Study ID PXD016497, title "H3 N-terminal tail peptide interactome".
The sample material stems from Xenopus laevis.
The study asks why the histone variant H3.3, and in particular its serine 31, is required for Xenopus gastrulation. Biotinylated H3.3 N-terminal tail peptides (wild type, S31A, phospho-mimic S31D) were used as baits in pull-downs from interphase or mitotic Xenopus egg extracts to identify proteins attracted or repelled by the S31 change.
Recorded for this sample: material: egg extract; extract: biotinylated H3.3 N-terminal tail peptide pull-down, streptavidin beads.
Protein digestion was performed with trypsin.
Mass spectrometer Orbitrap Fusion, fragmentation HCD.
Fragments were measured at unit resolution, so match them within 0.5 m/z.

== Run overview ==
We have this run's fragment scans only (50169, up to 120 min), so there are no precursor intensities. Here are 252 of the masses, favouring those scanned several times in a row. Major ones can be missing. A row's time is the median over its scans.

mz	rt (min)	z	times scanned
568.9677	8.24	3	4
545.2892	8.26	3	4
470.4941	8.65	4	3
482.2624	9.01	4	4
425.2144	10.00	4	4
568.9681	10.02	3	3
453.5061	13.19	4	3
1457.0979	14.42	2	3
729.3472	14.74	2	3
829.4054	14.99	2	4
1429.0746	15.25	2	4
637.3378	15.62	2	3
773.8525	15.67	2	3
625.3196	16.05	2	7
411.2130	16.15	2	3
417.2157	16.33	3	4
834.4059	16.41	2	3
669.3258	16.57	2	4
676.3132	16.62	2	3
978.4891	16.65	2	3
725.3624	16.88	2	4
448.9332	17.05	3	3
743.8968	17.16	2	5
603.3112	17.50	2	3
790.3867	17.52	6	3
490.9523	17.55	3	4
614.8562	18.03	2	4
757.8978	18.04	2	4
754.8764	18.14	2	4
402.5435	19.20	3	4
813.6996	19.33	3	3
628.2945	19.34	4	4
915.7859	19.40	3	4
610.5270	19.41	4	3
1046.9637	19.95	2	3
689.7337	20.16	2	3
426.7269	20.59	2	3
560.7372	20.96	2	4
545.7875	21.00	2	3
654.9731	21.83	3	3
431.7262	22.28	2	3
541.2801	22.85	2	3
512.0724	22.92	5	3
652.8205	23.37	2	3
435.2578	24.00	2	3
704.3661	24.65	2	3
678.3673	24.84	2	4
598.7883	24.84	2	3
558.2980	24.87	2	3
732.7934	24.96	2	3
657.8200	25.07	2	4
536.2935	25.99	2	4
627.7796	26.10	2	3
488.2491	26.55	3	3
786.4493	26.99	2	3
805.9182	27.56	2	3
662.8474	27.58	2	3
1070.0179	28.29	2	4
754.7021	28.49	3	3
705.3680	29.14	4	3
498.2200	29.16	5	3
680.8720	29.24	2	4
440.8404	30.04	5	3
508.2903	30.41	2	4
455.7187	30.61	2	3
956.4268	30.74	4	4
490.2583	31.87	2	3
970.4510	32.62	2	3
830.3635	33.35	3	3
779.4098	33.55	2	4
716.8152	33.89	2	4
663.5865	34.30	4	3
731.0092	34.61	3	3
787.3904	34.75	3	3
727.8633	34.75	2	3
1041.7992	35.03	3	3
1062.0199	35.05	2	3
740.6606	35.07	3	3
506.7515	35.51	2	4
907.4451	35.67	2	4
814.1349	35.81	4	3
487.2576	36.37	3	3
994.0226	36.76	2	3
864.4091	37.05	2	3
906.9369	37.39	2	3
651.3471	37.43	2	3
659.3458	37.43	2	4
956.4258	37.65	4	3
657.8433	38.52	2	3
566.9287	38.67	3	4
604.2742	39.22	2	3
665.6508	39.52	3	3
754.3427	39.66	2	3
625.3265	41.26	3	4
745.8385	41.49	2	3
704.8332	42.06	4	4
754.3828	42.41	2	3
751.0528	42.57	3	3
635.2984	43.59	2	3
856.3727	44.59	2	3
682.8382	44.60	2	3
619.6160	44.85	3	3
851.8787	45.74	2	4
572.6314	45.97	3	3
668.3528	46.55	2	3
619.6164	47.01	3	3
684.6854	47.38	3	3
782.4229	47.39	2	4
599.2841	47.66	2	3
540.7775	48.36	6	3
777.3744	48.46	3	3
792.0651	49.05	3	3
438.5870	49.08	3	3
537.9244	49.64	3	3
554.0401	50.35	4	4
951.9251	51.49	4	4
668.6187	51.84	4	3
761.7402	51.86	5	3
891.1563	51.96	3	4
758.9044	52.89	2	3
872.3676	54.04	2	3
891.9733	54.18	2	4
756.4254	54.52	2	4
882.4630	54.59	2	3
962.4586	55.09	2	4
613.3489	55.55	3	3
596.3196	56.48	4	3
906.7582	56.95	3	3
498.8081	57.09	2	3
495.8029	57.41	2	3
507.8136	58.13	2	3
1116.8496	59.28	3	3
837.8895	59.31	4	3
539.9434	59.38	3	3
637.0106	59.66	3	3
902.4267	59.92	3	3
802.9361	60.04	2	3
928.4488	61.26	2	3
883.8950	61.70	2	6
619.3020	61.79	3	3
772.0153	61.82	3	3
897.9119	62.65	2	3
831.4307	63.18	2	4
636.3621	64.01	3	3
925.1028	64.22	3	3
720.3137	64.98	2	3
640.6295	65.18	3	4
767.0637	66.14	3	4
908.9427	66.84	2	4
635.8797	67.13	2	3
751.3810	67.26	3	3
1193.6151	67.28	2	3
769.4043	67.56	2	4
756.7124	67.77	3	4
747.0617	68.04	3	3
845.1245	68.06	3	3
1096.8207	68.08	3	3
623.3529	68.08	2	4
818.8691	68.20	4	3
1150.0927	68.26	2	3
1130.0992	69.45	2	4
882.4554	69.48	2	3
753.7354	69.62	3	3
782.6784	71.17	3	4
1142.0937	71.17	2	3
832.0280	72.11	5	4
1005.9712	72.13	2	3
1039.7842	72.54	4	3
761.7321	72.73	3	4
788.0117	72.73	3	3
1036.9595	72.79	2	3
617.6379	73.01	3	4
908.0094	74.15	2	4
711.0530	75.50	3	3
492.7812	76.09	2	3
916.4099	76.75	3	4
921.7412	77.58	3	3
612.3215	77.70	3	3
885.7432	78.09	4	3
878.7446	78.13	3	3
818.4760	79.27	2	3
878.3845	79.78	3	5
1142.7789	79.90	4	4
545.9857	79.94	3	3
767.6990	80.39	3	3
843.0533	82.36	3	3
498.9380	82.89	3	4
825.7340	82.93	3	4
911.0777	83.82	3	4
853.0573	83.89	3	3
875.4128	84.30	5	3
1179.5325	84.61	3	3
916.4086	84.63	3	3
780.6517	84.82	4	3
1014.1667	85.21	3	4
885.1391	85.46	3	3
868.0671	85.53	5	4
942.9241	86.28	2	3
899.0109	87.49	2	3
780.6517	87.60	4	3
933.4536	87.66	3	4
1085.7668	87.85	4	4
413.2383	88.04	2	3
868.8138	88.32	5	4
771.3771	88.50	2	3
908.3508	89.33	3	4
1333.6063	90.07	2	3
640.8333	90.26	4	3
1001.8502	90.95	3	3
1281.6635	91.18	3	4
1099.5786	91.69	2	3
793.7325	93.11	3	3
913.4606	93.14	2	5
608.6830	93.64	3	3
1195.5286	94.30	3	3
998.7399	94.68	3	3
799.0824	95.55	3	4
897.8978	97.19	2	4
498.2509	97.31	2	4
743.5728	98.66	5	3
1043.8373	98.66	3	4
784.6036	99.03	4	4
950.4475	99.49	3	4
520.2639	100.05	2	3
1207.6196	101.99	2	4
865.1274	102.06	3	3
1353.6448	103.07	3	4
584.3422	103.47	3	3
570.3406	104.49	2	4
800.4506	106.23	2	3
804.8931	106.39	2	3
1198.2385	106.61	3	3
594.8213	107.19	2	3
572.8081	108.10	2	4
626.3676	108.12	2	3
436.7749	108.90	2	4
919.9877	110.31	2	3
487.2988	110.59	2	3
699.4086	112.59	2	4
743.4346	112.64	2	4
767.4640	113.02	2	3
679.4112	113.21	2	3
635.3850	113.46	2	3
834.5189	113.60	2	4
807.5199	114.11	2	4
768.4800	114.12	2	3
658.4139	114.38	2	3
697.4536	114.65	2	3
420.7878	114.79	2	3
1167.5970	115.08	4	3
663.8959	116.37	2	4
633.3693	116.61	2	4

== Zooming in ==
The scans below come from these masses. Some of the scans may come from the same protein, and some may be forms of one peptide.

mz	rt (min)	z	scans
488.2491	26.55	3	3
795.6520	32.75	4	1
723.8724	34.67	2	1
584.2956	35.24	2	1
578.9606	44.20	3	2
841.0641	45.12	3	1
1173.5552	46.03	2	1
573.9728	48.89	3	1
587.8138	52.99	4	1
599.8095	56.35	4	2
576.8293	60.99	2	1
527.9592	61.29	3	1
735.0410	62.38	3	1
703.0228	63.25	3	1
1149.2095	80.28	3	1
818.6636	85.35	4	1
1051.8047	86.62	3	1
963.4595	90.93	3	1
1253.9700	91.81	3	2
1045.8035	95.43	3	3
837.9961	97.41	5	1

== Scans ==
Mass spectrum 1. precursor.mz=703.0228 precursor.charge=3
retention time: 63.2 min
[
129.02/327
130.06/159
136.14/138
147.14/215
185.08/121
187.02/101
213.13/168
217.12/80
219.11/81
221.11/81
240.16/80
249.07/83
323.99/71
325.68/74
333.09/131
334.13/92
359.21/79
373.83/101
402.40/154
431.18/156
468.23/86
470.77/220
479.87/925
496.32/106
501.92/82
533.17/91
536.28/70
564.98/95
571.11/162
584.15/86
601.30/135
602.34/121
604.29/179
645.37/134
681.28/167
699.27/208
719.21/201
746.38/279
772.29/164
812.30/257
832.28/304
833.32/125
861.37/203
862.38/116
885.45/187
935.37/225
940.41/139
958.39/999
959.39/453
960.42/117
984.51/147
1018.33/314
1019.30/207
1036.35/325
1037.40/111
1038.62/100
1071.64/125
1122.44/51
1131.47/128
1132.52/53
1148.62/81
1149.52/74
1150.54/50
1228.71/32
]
Interpretation: FTFHADICTLPDTEKQIK
Chance of being right: 0.99
Protein: Albumin (ALB, P02769, Bos taurus), a common contaminant
Assignments: 129.02 y1-18; 147.14 y1; 221.11 a2; 249.07 b2; 373.83 y6(2+); 431.18 y7(2+); 468.23 b8(2+); 479.87 y8(2+); 501.92 y13(3+); 533.17 b4; 536.28 y9(2+); 604.29 b5; 645.37 y5; 681.28 b12(2+); 719.21 b6; 746.38 y6; 832.28 b7; 833.32 b7 13C; 861.37 y7; 862.38 y7 13C; 935.37 b8; 940.41 y8-18; 958.39 y8; 959.39 y8 13C; 1018.33 b9-18; 1019.30 b9-18 13C; 1036.35 b9; 1037.40 b9 13C; 1071.64 y9; 1131.47 b10-18; 1132.52 b10-18 13C

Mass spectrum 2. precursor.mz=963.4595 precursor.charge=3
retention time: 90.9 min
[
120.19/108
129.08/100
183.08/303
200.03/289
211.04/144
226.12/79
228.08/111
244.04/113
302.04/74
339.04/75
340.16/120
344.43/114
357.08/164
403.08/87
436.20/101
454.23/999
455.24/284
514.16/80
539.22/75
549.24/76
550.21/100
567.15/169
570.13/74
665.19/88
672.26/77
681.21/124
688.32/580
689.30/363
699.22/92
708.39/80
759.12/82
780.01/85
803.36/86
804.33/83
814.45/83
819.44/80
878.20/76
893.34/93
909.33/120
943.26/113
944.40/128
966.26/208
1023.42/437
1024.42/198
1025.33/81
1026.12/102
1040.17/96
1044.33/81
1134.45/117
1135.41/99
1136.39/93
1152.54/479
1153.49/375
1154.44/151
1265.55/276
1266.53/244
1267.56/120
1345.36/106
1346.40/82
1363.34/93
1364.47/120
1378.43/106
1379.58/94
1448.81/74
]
Interpretation: QVENIDDFTADDFLIEGYDPHPPIK
Chance of being right: 0.99
Protein: Thymidylate synthase (tyms.L, A1L2V6)
Assignments: 129.08 y1-18; 200.03 a2; 211.04 b2-17; 228.08 b2; 339.04 b3-18; 340.16 y3-17 or b3-17; 357.08 b3 or y3; 436.20 y4-18; 454.23 y4; 455.24 y4 13C; 567.15 b5-17 or b10(2+); 681.21 b6-18; 688.32 y6; 699.22 b6; 803.36 y7; 878.20 y15(2+); 943.26 b8-18; 944.40 b8-17; 1023.42 y9; 1024.42 y9 13C; 1044.33 b9-18; 1134.45 y10-18; 1152.54 y10; 1153.49 y10 13C; 1265.55 y11; 1363.34 b12 or b24-17(2+)

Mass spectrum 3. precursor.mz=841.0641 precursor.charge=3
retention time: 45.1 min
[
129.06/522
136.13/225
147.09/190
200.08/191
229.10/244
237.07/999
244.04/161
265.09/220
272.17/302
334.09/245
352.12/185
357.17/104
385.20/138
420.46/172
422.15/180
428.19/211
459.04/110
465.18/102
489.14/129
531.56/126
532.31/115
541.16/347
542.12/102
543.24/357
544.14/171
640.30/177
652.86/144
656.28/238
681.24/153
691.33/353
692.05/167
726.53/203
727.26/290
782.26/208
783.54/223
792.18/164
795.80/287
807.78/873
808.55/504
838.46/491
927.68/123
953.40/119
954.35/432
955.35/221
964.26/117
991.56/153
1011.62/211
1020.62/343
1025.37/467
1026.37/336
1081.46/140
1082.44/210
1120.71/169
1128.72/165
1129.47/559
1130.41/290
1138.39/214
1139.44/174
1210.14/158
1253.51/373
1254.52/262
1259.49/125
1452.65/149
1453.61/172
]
Interpretation: TYSMGGAYTHNQENEPTVGVIPR
Chance of being right: 0.99
Protein: Chromosome-associated kinesin KIF4 (kif4, Q91784)
Assignments: 136.13 Y immonium; 237.07 a2; 265.09 b2; 272.17 y2; 334.09 b3-18; 352.12 b3; 385.20 y3; 465.18 b4-18; 541.16 y5; 542.12 y5 13C; 640.30 y6; 656.28 b12(2+); 727.26 y13(2+); 795.80 y14(2+); 807.78 y22(3+); 838.46 y8; 927.68 y16(2+); 991.56 y18(2+); 1081.46 y10; 1129.47 y21(2+); 1452.65 y13

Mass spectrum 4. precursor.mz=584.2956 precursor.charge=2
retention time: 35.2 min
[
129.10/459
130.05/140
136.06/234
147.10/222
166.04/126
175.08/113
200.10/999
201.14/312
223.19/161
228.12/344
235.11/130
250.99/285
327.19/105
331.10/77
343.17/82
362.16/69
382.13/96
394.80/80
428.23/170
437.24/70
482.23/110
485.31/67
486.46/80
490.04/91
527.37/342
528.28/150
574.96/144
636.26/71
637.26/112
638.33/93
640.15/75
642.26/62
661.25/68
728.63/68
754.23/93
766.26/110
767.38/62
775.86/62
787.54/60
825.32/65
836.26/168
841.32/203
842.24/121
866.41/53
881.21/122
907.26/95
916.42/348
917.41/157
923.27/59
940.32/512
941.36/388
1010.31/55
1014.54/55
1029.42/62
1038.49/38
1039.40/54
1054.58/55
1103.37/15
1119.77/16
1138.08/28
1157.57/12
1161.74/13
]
Interpretation: NIVSNSAGFMK
Chance of being right: 0.99
Protein: Long-chain-fatty-acid--CoA ligase (XELAEV_18009125mg, A0A974DRT2)
Assignments: 129.10 y1-18; 147.10 y1; 200.10 a2; 228.12 b2; 327.19 b3; 482.23 y4; 527.37 y10(2+); 528.28 b5; 754.23 y7; 841.32 y8; 842.24 y8 13C; 940.32 y9; 941.36 y9 13C

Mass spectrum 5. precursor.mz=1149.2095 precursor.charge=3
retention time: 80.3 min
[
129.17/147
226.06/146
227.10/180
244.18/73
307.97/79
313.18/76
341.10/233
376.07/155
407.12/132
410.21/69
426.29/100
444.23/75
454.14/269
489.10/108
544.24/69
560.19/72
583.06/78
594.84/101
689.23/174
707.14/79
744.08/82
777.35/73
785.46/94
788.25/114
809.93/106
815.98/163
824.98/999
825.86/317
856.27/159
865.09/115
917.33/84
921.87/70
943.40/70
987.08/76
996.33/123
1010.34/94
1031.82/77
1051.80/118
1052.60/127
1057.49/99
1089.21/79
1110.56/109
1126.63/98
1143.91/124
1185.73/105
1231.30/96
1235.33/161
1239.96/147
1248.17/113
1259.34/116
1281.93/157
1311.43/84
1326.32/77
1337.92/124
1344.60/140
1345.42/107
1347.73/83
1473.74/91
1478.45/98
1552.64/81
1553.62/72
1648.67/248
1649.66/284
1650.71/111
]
Interpretation: SHC[Trioxidation]IAEVEKDAIPENLPPLTADFAEDKDVCK
Chance of being right: 0.85
Competing matches: something else (0.15)
Protein: Albumin (ALB, P02769, Bos taurus), a common contaminant
Assignments: 129.17 y1-18; 376.07 b3; 454.14 y8(2+); 489.10 b4; 560.19 b5; 689.23 b6; 707.14 y6; 788.25 b7; 815.98 y15-18(2+); 824.98 y15(2+); 917.33 b8; 996.33 b18(2+); 1051.80 y19(2+); 1231.30 b11; 1344.60 b12; 1345.42 b12 13C; 1552.64 b14-18; 1648.67 y15

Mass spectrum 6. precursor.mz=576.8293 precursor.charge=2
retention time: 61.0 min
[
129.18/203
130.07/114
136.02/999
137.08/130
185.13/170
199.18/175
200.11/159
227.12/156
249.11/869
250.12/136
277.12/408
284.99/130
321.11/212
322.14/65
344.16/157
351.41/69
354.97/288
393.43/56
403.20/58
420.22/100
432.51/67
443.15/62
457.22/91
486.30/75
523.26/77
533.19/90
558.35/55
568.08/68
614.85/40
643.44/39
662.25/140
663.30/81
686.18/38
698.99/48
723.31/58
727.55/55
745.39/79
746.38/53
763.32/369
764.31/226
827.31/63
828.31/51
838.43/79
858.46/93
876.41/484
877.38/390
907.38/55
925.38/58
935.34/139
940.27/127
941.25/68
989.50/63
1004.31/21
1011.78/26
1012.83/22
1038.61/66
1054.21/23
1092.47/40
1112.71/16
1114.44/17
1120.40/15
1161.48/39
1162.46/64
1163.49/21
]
Interpretation: YLITELVSSK
Chance of being right: 0.99
Protein: Chromosome-associated kinesin KIF4 (kif4, Q91784)
Assignments: 249.11 a2; 277.12 b2; 321.11 y3; 403.20 y4-17; 420.22 y4; 533.19 y5; 662.25 y6; 745.39 y7-18; 763.32 y7; 764.31 y7 13C; 858.46 y8-18; 876.41 y8; 989.50 y9

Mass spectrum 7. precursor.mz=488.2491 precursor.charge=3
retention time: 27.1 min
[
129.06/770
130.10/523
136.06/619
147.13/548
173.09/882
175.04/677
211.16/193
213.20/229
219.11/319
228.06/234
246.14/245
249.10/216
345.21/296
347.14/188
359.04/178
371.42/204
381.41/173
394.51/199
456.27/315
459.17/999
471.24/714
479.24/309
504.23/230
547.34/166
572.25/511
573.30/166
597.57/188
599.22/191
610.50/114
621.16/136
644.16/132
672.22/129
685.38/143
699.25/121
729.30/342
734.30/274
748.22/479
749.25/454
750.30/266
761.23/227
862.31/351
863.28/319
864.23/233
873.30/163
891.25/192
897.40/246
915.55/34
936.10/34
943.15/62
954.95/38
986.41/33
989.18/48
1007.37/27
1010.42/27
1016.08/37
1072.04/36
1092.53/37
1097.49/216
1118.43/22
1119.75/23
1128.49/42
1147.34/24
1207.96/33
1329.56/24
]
Interpretation: EM[Oxidation]DRETLINVAR
Chance of being right: 0.99
Protein: T-complex protein 1 subunit zeta (cct6a.L, A0A1L8HG76)
Assignments: 173.09 y3(2+); 175.04 y1; 228.06 y2-18; 246.14 y2; 249.10 a2; 345.21 y3; 459.17 y4; 572.25 y5; 573.30 y5 13C; 685.38 y6; 761.23 b6-17; 873.30 b7-18; 891.25 b7; 915.55 y8; 986.41 b8-18; 1118.43 b9

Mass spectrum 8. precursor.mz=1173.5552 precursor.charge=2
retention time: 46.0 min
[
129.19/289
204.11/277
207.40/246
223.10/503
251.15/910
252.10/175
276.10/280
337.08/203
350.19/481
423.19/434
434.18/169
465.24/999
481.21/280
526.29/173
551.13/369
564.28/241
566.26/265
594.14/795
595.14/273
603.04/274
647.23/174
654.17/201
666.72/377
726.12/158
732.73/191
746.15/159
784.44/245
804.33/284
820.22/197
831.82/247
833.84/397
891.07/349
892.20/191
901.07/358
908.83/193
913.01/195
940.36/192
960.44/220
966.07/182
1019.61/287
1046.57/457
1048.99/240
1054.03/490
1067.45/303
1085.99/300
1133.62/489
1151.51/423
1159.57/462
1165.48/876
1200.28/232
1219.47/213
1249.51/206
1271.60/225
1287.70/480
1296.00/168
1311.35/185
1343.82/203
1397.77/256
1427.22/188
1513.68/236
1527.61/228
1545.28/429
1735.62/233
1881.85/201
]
Interpretation: HLVDEPQNLIKQNC[Trioxidation]DQFEK
Chance of being right: 0.85
Competing matches: something else (0.15)
Protein: Albumin (ALB, P02769, Bos taurus), a common contaminant
Assignments: 223.10 a2; 251.15 b2; 276.10 y2; 350.19 b3; 423.19 y3; 465.24 b4; 551.13 y4; 566.26 a5; 594.14 b5 or y9(2+); 1046.57 b9; 1159.57 b10; 1165.48 p-17(2+); 1287.70 b11; 1397.77 b12-18; 1527.61 y12; 1881.85 y15

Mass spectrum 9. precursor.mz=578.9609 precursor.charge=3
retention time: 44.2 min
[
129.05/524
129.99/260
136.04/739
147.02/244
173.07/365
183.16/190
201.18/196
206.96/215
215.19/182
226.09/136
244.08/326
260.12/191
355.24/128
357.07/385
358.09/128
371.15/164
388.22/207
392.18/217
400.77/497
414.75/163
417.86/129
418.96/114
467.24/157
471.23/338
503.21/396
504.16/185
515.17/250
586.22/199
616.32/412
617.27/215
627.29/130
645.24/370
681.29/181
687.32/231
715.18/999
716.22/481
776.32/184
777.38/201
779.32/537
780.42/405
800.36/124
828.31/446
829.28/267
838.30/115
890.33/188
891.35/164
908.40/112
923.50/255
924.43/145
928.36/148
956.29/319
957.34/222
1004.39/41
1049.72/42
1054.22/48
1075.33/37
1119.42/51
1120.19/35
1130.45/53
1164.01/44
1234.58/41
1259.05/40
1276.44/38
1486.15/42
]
Interpretation: AENRDELQYLDQIK
Chance of being right: 0.99
Protein: Thymidylate synthase (tyms.L, A1L2V6)
Assignments: 129.05 y1-18; 136.04 Y immonium; 147.02 y1; 173.07 a2; 260.12 y2; 371.15 y3-17; 388.22 y3; 414.75 b7(2+); 471.23 b4; 503.21 y4; 586.22 b5; 616.32 y5; 617.27 y5 13C; 715.18 b6; 716.22 b6 13C; 779.32 y6; 828.31 b7; 829.28 b7 13C; 956.29 b8; 957.34 b8 13C; 1119.42 b9

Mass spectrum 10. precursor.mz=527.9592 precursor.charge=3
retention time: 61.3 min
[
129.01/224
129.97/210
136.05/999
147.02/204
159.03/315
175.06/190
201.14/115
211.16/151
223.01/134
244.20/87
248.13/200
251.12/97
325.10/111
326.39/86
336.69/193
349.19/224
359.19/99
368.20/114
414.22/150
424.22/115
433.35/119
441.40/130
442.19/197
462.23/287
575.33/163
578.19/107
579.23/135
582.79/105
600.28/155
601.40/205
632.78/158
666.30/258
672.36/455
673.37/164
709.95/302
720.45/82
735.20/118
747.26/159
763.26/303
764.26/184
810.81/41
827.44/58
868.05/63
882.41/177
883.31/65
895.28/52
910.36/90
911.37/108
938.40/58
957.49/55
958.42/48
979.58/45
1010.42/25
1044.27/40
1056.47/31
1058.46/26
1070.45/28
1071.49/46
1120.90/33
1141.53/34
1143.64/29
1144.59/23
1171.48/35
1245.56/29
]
Interpretation: YSLRDQFPLLTTK
Chance of being right: 0.99
Protein: Thymidylate synthase (tyms.L, A1L2V6)
Assignments: 129.01 y1-18; 136.05 Y immonium; 147.02 y1; 175.06 y3(2+); 223.01 a2; 248.13 y2; 251.12 b2; 336.69 y6(2+); 349.19 y3; 462.23 y4; 575.33 y5; 666.30 y11(2+); 672.36 y6; 673.37 y6 13C; 709.95 y12(2+); 763.26 b6; 764.26 b6 13C; 910.36 b7

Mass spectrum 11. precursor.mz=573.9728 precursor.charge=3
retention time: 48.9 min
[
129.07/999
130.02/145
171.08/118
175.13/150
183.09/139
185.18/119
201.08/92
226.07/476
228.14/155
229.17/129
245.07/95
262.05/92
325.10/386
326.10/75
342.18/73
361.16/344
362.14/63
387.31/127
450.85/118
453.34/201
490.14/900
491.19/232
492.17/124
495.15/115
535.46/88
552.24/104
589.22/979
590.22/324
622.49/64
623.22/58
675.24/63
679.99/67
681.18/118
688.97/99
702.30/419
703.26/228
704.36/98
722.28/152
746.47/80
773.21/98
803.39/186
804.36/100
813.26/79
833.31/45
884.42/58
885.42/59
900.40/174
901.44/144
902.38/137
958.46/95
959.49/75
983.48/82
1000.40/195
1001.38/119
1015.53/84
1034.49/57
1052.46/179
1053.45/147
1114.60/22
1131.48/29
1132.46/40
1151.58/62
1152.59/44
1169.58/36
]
Interpretation: KVPQVST[Phospho]PTLVEVSR
Chance of being right: 0.85
Competing matches: KVPQVS[Phospho]TPTLVEVSR (0.10)
Too few site-determining ions to place the modification firmly.
Protein: Albumin (ALB, P02769, Bos taurus), a common contaminant
Assignments, taking the likeliest candidate: 175.13 y1; 228.14 b2; 245.07 y2-17; 262.05 y2; 325.10 b3; 361.16 y3; 450.85 y8(2+); 453.34 b4; 490.14 y4; 491.19 y4 13C; 552.24 b5; 589.22 y5; 590.22 y5 13C; 702.30 y6; 703.26 y6 13C; 722.28 b7-98; 773.21 b14(2+); 803.39 y7; 804.36 y7 13C; 900.40 y8; 983.48 y9-98; 1000.40 b9-18; 1001.38 b9-18 13C; 1131.48 b10; 1132.46 b11-98; 1169.58 y11-98

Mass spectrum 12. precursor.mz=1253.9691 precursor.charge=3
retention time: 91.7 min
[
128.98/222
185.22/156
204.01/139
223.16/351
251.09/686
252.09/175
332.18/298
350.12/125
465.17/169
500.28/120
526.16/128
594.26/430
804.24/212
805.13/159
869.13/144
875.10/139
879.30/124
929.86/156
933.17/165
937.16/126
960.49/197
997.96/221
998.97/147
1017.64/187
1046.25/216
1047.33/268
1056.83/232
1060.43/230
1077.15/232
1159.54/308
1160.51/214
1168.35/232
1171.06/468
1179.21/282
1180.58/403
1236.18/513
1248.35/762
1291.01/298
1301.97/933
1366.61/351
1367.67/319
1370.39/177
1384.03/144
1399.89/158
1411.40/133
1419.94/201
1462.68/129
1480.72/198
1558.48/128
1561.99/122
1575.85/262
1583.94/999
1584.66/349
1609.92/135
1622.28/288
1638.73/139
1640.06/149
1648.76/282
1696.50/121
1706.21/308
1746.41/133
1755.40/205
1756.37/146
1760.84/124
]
Interpretation: HLVDEPQNLIKQN[Deamidated]CDQFEKLGEYGFQNALIVR
Chance of being right: 0.30
Competing matches: HLVDEPQNLIKQ[Deamidated]NCDQFEKLGEYGFQNALIVR (0.25); HLVDEPQNLIKQNCDQFEKLGEYGFQNALIVR picked at isotope +1 (0.10); HLVDEPQ[Deamidated]NLIKQNCDQFEKLGEYGFQNALIVR (0.10); something else (0.25)
Protein: Albumin (ALB, P02769, Bos taurus), a common contaminant, if the peptide is right
Assignments, taking the likeliest candidate: 223.16 a2; 251.09 b2; 332.18 b3-18; 350.12 b3; 465.17 b4; 500.28 y4; 594.26 b5; 869.13 y15(2+); 875.10 b15(2+); 929.86 b16-18(2+); 960.49 y8; 997.96 y17-17(2+) or y17-18(2+); 1017.64 y9; 1077.15 b18(2+); 1159.54 b10; 1160.51 b10 13C; 1180.58 y10; 1291.01 b22(2+); 1366.61 y12; 1367.67 y12 13C; 1583.94 y27(2+); 1648.76 y28(2+); 1706.21 y29(2+); 1746.41 y30-18(2+); 1755.40 y30(2+)

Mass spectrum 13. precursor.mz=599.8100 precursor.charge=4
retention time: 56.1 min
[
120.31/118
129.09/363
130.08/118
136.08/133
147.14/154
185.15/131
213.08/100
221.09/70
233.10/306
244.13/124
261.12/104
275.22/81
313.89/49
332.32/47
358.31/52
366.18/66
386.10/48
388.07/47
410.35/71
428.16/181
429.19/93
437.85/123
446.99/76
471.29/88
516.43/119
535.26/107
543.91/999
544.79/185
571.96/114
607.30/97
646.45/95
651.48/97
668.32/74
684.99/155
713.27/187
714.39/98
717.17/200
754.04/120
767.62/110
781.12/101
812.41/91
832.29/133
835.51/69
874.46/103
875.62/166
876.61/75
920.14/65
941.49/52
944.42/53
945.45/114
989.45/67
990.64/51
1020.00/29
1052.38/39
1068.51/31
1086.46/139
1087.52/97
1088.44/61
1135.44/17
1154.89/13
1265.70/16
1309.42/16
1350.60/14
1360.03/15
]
Interpretation: LFTFHADIC[Trioxidation]TLPDTEKQIKK
Chance of being right: 0.85
Competing matches: something else (0.15)
Protein: Albumin (ALB, P02769, Bos taurus), a common contaminant
Assignments: 129.09 y1-18; 147.14 y1; 233.10 a2; 261.12 b2; 275.22 y2; 388.07 y3; 437.85 y7(2+); 516.43 y4; 543.91 y9(2+); 646.45 b5; 812.41 b14(2+); 832.29 b7; 874.46 y7; 944.42 y16(2+); 945.45 b8; 989.45 y8; 990.64 y8 13C; 1052.38 b18-18(2+); 1086.46 y9; 1087.52 y9 13C

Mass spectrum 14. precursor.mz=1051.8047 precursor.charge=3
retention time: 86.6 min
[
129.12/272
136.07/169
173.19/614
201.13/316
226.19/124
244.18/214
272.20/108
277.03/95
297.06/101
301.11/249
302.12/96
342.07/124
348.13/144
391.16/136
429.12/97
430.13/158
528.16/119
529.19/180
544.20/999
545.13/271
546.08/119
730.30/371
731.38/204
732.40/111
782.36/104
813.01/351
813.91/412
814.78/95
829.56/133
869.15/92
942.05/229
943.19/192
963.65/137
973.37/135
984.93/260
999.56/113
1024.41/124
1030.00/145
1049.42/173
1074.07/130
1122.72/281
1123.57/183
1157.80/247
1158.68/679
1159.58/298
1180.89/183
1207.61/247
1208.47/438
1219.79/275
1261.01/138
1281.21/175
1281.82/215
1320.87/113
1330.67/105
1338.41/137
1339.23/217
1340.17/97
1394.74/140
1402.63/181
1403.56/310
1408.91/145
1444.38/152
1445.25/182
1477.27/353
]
Interpretation: TVM[Oxidation]ENFVAFVDKCCAADDKEACFAVEGPK
Chance of being right: 0.90
Protein: Albumin (ALB, P02769, Bos taurus), a common contaminant
Assignments: 129.12 y1-18; 173.19 a2; 201.13 b2; 226.19 y2-18; 244.18 y2; 301.11 y3; 348.13 b3; 430.13 y4; 529.19 y5; 730.30 y7-17; 731.38 y7-17 13C; 1158.68 y22(2+); 1208.47 y23(2+); 1339.23 y25(2+); 1394.74 y26-18(2+); 1403.56 y26(2+); 1477.27 y27(2+)

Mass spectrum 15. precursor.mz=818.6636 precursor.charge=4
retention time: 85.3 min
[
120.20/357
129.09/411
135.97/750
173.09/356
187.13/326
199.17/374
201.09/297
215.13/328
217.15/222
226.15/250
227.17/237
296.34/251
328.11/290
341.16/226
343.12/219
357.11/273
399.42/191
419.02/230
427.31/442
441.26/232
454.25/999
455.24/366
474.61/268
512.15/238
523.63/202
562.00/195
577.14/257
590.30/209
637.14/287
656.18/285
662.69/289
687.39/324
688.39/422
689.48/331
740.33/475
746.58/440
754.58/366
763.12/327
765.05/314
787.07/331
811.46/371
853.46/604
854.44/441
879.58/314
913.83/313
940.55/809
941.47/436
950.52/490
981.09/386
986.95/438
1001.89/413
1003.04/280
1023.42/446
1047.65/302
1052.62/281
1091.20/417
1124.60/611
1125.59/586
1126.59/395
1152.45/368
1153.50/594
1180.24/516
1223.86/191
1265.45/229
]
Interpretation: ILRQVENIDDFTADDFLIEGYDPHPPIK picked at isotope +1
Chance of being right: 0.90
Protein: Thymidylate synthase (tyms.L, A1L2V6)
Assignments: 120.20 F immonium; 129.09 y1-18; 135.97 Y immonium; 199.17 a2; 296.34 y5(2+); 357.11 y3; 427.31 b7(2+); 454.25 y4; 455.24 y4 13C; 512.15 y9(2+); 688.39 y6; 853.46 b7; 913.83 y16(2+); 1023.42 y9; 1124.60 b19(2+); 1152.45 y10; 1153.50 y20(2+) or b20(2+)

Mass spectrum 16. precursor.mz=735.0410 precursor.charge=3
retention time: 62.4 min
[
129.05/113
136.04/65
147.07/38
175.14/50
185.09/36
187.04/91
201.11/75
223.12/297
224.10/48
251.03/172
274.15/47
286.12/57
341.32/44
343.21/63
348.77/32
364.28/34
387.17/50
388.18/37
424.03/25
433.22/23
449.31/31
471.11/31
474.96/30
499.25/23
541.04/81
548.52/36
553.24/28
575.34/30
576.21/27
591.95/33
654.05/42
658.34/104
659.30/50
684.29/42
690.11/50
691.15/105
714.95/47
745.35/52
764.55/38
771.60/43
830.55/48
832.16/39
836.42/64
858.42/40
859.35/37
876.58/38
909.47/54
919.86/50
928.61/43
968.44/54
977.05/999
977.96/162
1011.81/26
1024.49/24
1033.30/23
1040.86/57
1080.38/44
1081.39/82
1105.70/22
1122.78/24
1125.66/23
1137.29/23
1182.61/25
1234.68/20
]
Interpretation: HIPLAPGSDWRDLPNMEVR
Chance of being right: 0.99
Protein: DNA (cytosine-5)-methyltransferase (dnmt1, Q6GQH0)
Assignments: 175.14 y1; 223.12 a2; 251.03 b2; 274.15 y2; 658.34 y10(2+) or a7; 745.35 y6; 836.42 y14(2+); 858.42 y7; 928.61 y16(2+); 977.05 y17(2+)

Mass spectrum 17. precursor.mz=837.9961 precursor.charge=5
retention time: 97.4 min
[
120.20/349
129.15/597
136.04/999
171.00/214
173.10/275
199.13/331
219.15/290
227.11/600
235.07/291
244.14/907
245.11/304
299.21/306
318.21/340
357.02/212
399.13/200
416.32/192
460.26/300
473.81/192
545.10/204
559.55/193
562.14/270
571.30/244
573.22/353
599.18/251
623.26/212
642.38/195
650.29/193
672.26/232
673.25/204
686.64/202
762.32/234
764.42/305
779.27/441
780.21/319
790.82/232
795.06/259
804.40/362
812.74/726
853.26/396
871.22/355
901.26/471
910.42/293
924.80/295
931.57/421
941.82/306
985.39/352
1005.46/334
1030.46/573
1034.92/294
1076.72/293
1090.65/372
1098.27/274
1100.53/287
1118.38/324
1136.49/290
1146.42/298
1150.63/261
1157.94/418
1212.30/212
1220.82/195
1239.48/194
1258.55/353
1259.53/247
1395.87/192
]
Interpretation: HPYFYAPELLYYANKYNGVFQECCQAEDKGACLLPK
Chance of being right: 0.90
Protein: Albumin (ALB, P02769, Bos taurus), a common contaminant
Assignments: 120.20 F immonium; 129.15 y1-18; 136.04 Y immonium; 235.07 b2; 244.14 y2; 357.02 y3; 545.10 b4; 573.22 y5; 779.27 b6; 804.40 y15(2+); 931.57 y25(3+); 941.82 y17(2+); 1005.46 b8; 1100.53 b9-18; 1118.38 b9; 1136.49 y30(3+); 1239.48 b32(3+)

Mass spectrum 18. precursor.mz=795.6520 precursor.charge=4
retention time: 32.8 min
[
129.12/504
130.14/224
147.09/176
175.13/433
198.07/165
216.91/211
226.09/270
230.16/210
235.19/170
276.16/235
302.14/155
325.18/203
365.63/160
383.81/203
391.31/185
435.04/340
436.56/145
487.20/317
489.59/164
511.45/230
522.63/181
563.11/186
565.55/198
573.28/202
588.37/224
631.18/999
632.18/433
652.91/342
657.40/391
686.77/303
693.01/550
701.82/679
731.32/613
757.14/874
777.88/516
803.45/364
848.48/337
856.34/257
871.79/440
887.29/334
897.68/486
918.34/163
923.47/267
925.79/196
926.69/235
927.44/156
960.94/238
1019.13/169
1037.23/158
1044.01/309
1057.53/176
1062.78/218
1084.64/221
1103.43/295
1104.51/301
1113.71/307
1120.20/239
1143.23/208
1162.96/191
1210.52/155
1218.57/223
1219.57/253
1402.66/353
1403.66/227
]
Interpretation: RYDPVPQVTSNQYTQPSPVVVNHSTHTK
Chance of being right: 0.99
Protein: Zona occludens protein 1 (LOC108712948, A0A8J1MR69)
Assignments: 129.12 a1 or y1-18; 147.09 y1; 302.14 b2-18; 435.04 b3; 573.28 y5; 631.18 b5; 632.18 b5 13C; 701.82 y13(2+); 856.34 b7; 897.68 y16(2+); 923.47 y8; 927.44 a8; 1019.13 y18(2+); 1062.78 y19(2+); 1103.43 y10-18; 1120.20 b20-18(2+); 1162.96 y21(2+); 1218.57 y11; 1402.66 y13; 1403.66 y13 13C

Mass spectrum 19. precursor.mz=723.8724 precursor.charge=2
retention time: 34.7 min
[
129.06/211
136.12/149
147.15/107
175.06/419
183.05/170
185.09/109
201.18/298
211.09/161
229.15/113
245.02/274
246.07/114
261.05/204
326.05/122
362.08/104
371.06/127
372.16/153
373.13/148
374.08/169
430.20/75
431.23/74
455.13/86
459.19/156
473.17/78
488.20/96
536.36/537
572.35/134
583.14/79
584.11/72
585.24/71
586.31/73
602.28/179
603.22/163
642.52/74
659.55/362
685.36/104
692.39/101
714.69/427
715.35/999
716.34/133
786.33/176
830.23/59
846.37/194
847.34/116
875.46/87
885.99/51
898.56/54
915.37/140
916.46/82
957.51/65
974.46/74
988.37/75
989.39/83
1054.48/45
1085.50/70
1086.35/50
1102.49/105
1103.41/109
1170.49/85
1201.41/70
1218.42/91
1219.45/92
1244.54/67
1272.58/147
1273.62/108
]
Compared with scan 7, the neutral mass is about 16.00 Da lighter. Recurring here: that scan's y1, y2, y4, y5, y6 and y8. Moved by the same mass: scan 7's b7 to 875.46, b9 to 1102.49.
Interpretation: EMDRETLINVAR
Chance of being right: 0.99
Protein: T-complex protein 1 subunit zeta (cct6a.L, A0A1L8HG76)
Assignments: 175.06 y1; 229.15 y2-17; 246.07 y2; 261.05 b2; 459.19 y4; 536.36 y9(2+); 572.35 y5; 659.55 y11(2+); 685.36 y6; 714.69 p-18(2+); 786.33 y7; 875.46 b7; 898.56 y8-17; 915.37 y8; 916.46 y8 13C; 988.37 b8; 1054.48 y9-17; 1085.50 b9-17; 1086.35 b9-17 13C; 1102.49 b9; 1201.41 b10; 1244.54 a11; 1272.58 b11; 1273.62 b11 13C

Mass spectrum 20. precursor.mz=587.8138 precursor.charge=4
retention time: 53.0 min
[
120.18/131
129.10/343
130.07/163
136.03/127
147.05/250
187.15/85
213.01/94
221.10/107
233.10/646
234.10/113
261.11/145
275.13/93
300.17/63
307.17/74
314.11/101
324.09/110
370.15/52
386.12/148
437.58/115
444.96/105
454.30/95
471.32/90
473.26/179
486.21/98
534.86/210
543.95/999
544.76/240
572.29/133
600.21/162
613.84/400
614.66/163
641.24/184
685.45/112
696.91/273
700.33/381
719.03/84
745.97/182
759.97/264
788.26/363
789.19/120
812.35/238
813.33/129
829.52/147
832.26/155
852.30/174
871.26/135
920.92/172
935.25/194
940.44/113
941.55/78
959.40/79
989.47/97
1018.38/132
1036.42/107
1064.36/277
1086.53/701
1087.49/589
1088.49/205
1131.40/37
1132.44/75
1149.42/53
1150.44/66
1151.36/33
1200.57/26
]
Relative to scan 13, this peptide measures about 47.98 Da lighter. Recurring here: that scan's b2, b7, y1, y2, y8, y9 and y9(2+). Shifted by that mass, divided by the ion's charge: that scan's b14(2+) to 788.26, y16(2+) to 920.92.
Interpretation: LFTFHADICTLPDTEKQIKK
Chance of being right: 0.99
Protein: Albumin (ALB, P02769, Bos taurus), a common contaminant
Assignments: 120.18 F immonium; 129.10 y1-18; 147.05 y1; 233.10 a2; 261.11 b2; 275.13 y2; 370.15 y3-18; 473.26 b8(2+); 543.95 y9(2+); 600.21 y10(2+); 696.91 y18(3+); 745.97 y19(3+); 788.26 b14(2+); 832.26 b7; 852.30 y15(2+); 920.92 y16(2+); 989.47 y8; 1086.53 y9; 1087.49 y9 13C; 1131.40 b10-18; 1149.42 b10

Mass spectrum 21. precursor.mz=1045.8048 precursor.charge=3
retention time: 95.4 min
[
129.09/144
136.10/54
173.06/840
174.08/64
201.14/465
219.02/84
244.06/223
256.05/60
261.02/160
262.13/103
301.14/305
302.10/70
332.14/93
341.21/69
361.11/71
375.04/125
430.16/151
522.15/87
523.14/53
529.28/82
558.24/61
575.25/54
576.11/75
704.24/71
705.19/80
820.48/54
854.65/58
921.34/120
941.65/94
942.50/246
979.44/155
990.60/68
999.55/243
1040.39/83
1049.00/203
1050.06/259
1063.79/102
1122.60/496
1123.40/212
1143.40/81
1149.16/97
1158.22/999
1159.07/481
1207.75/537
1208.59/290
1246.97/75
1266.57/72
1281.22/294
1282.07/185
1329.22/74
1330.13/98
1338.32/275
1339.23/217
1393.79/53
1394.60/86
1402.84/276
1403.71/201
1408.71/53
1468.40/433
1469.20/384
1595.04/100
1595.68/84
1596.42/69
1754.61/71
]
Compared with scan 14, this peptide measures about 18.00 Da lighter. Shared peaks include scan 14's b2, y2, y3, y4 and y5. Moved by the same mass, divided by the ion's charge: scan 14's y26(2+) to 1394.60, y27(2+) to 1468.40.
Interpretation: TVM[Oxidation]E[Dehydrated]NFVAFVDKCCAADDKEACFAVEGPK
Chance of being right: 0.80
Competing matches: T[Dehydrated]VM[Oxidation]ENFVAFVDKCCAADDKEACFAVEGPK (0.10)
Too few site-determining ions to place the modification firmly.
Protein: Albumin (ALB, P02769, Bos taurus), a common contaminant
Assignments, taking the likeliest candidate: 129.09 y1-18; 173.06 a2; 201.14 b2; 244.06 y2; 301.14 y3; 430.16 y4; 529.28 y5; 921.34 y9; 979.44 b18(2+); 1050.06 y20(2+); 1143.40 b21(2+); 1330.13 y25-18(2+); 1394.60 y26(2+); 1408.71 y13; 1468.40 y27(2+)

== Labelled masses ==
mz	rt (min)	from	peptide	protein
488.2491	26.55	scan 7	EM[Oxidation]DRETLINVAR	cct6a.L
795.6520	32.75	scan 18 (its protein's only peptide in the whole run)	RYDPVPQVTSNQYTQPSPVVVNHSTHTK	Zona occludens protein 1 (A0A8J1MR69) (rests on one peptide)
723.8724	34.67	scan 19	EMDRETLINVAR	cct6a.L
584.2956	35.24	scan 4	NIVSNSAGFMK	Long-chain-fatty-acid--CoA ligase (A0A974DRT2)
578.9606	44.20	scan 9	AENRDELQYLDQIK	tyms.L
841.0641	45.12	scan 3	TYSMGGAYTHNQENEPTVGVIPR	kif4
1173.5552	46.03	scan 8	HLVDEPQNLIKQNC[Trioxidation]DQFEK	ALB of Bos taurus, a contaminant
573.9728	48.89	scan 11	KVPQVST[Phospho]PTLVEVSR (site uncertain)	ALB of Bos taurus, a contaminant
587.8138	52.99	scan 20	LFTFHADICTLPDTEKQIKK	ALB of Bos taurus, a contaminant
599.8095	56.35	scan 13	LFTFHADIC[Trioxidation]TLPDTEKQIKK	ALB of Bos taurus, a contaminant
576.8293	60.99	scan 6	YLITELVSSK	kif4
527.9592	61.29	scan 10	YSLRDQFPLLTTK	tyms.L
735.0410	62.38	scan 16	HIPLAPGSDWRDLPNMEVR	dnmt1
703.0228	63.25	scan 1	FTFHADICTLPDTEKQIK	ALB of Bos taurus, a contaminant
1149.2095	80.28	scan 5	SHC[Trioxidation]IAEVEKDAIPENLPPLTADFAEDKDVCK	ALB of Bos taurus, a contaminant
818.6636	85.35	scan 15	ILRQVENIDDFTADDFLIEGYDPHPPIK picked at isotope +1	tyms.L
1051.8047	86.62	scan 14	TVM[Oxidation]ENFVAFVDKCCAADDKEACFAVEGPK	ALB of Bos taurus, a contaminant
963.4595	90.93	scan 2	QVENIDDFTADDFLIEGYDPHPPIK	tyms.L
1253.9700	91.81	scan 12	HLVDEPQNLIKQN[Deamidated]CDQFEKLGEYGFQNALIVR (only a guess)	ALB of Bos taurus, a contaminant, if the peptide is right
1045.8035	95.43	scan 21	TVM[Oxidation]E[Dehydrated]NFVAFVDKCCAADDKEACFAVEGPK (site uncertain)	ALB of Bos taurus, a contaminant
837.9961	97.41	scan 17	HPYFYAPELLYYANKYNGVFQECCQAEDKGACLLPK	ALB of Bos taurus, a contaminant

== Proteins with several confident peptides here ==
- Scans 1, 5, 8, 11, 13, 14, 17, 20 and 21: 7 peptides of Albumin (ALB, P02769, Bos taurus), a common contaminant. These scans cover residues 169-204, 310-340, 402-420, 437-451, 529-548 and 569-597 of its 607 residues. Scan 12 may belong here too.
- Scans 2, 9, 10 and 15: 4 peptides of Thymidylate synthase (tyms.L, A1L2V6). These scans cover residues 21-34, 61-73 and 277-304 of its 309 residues.
- Scans 3 and 6: 2 peptides of Chromosome-associated kinesin KIF4 (kif4, Q91784). These scans cover residues 94-116 and 871-880 of its 1226 residues.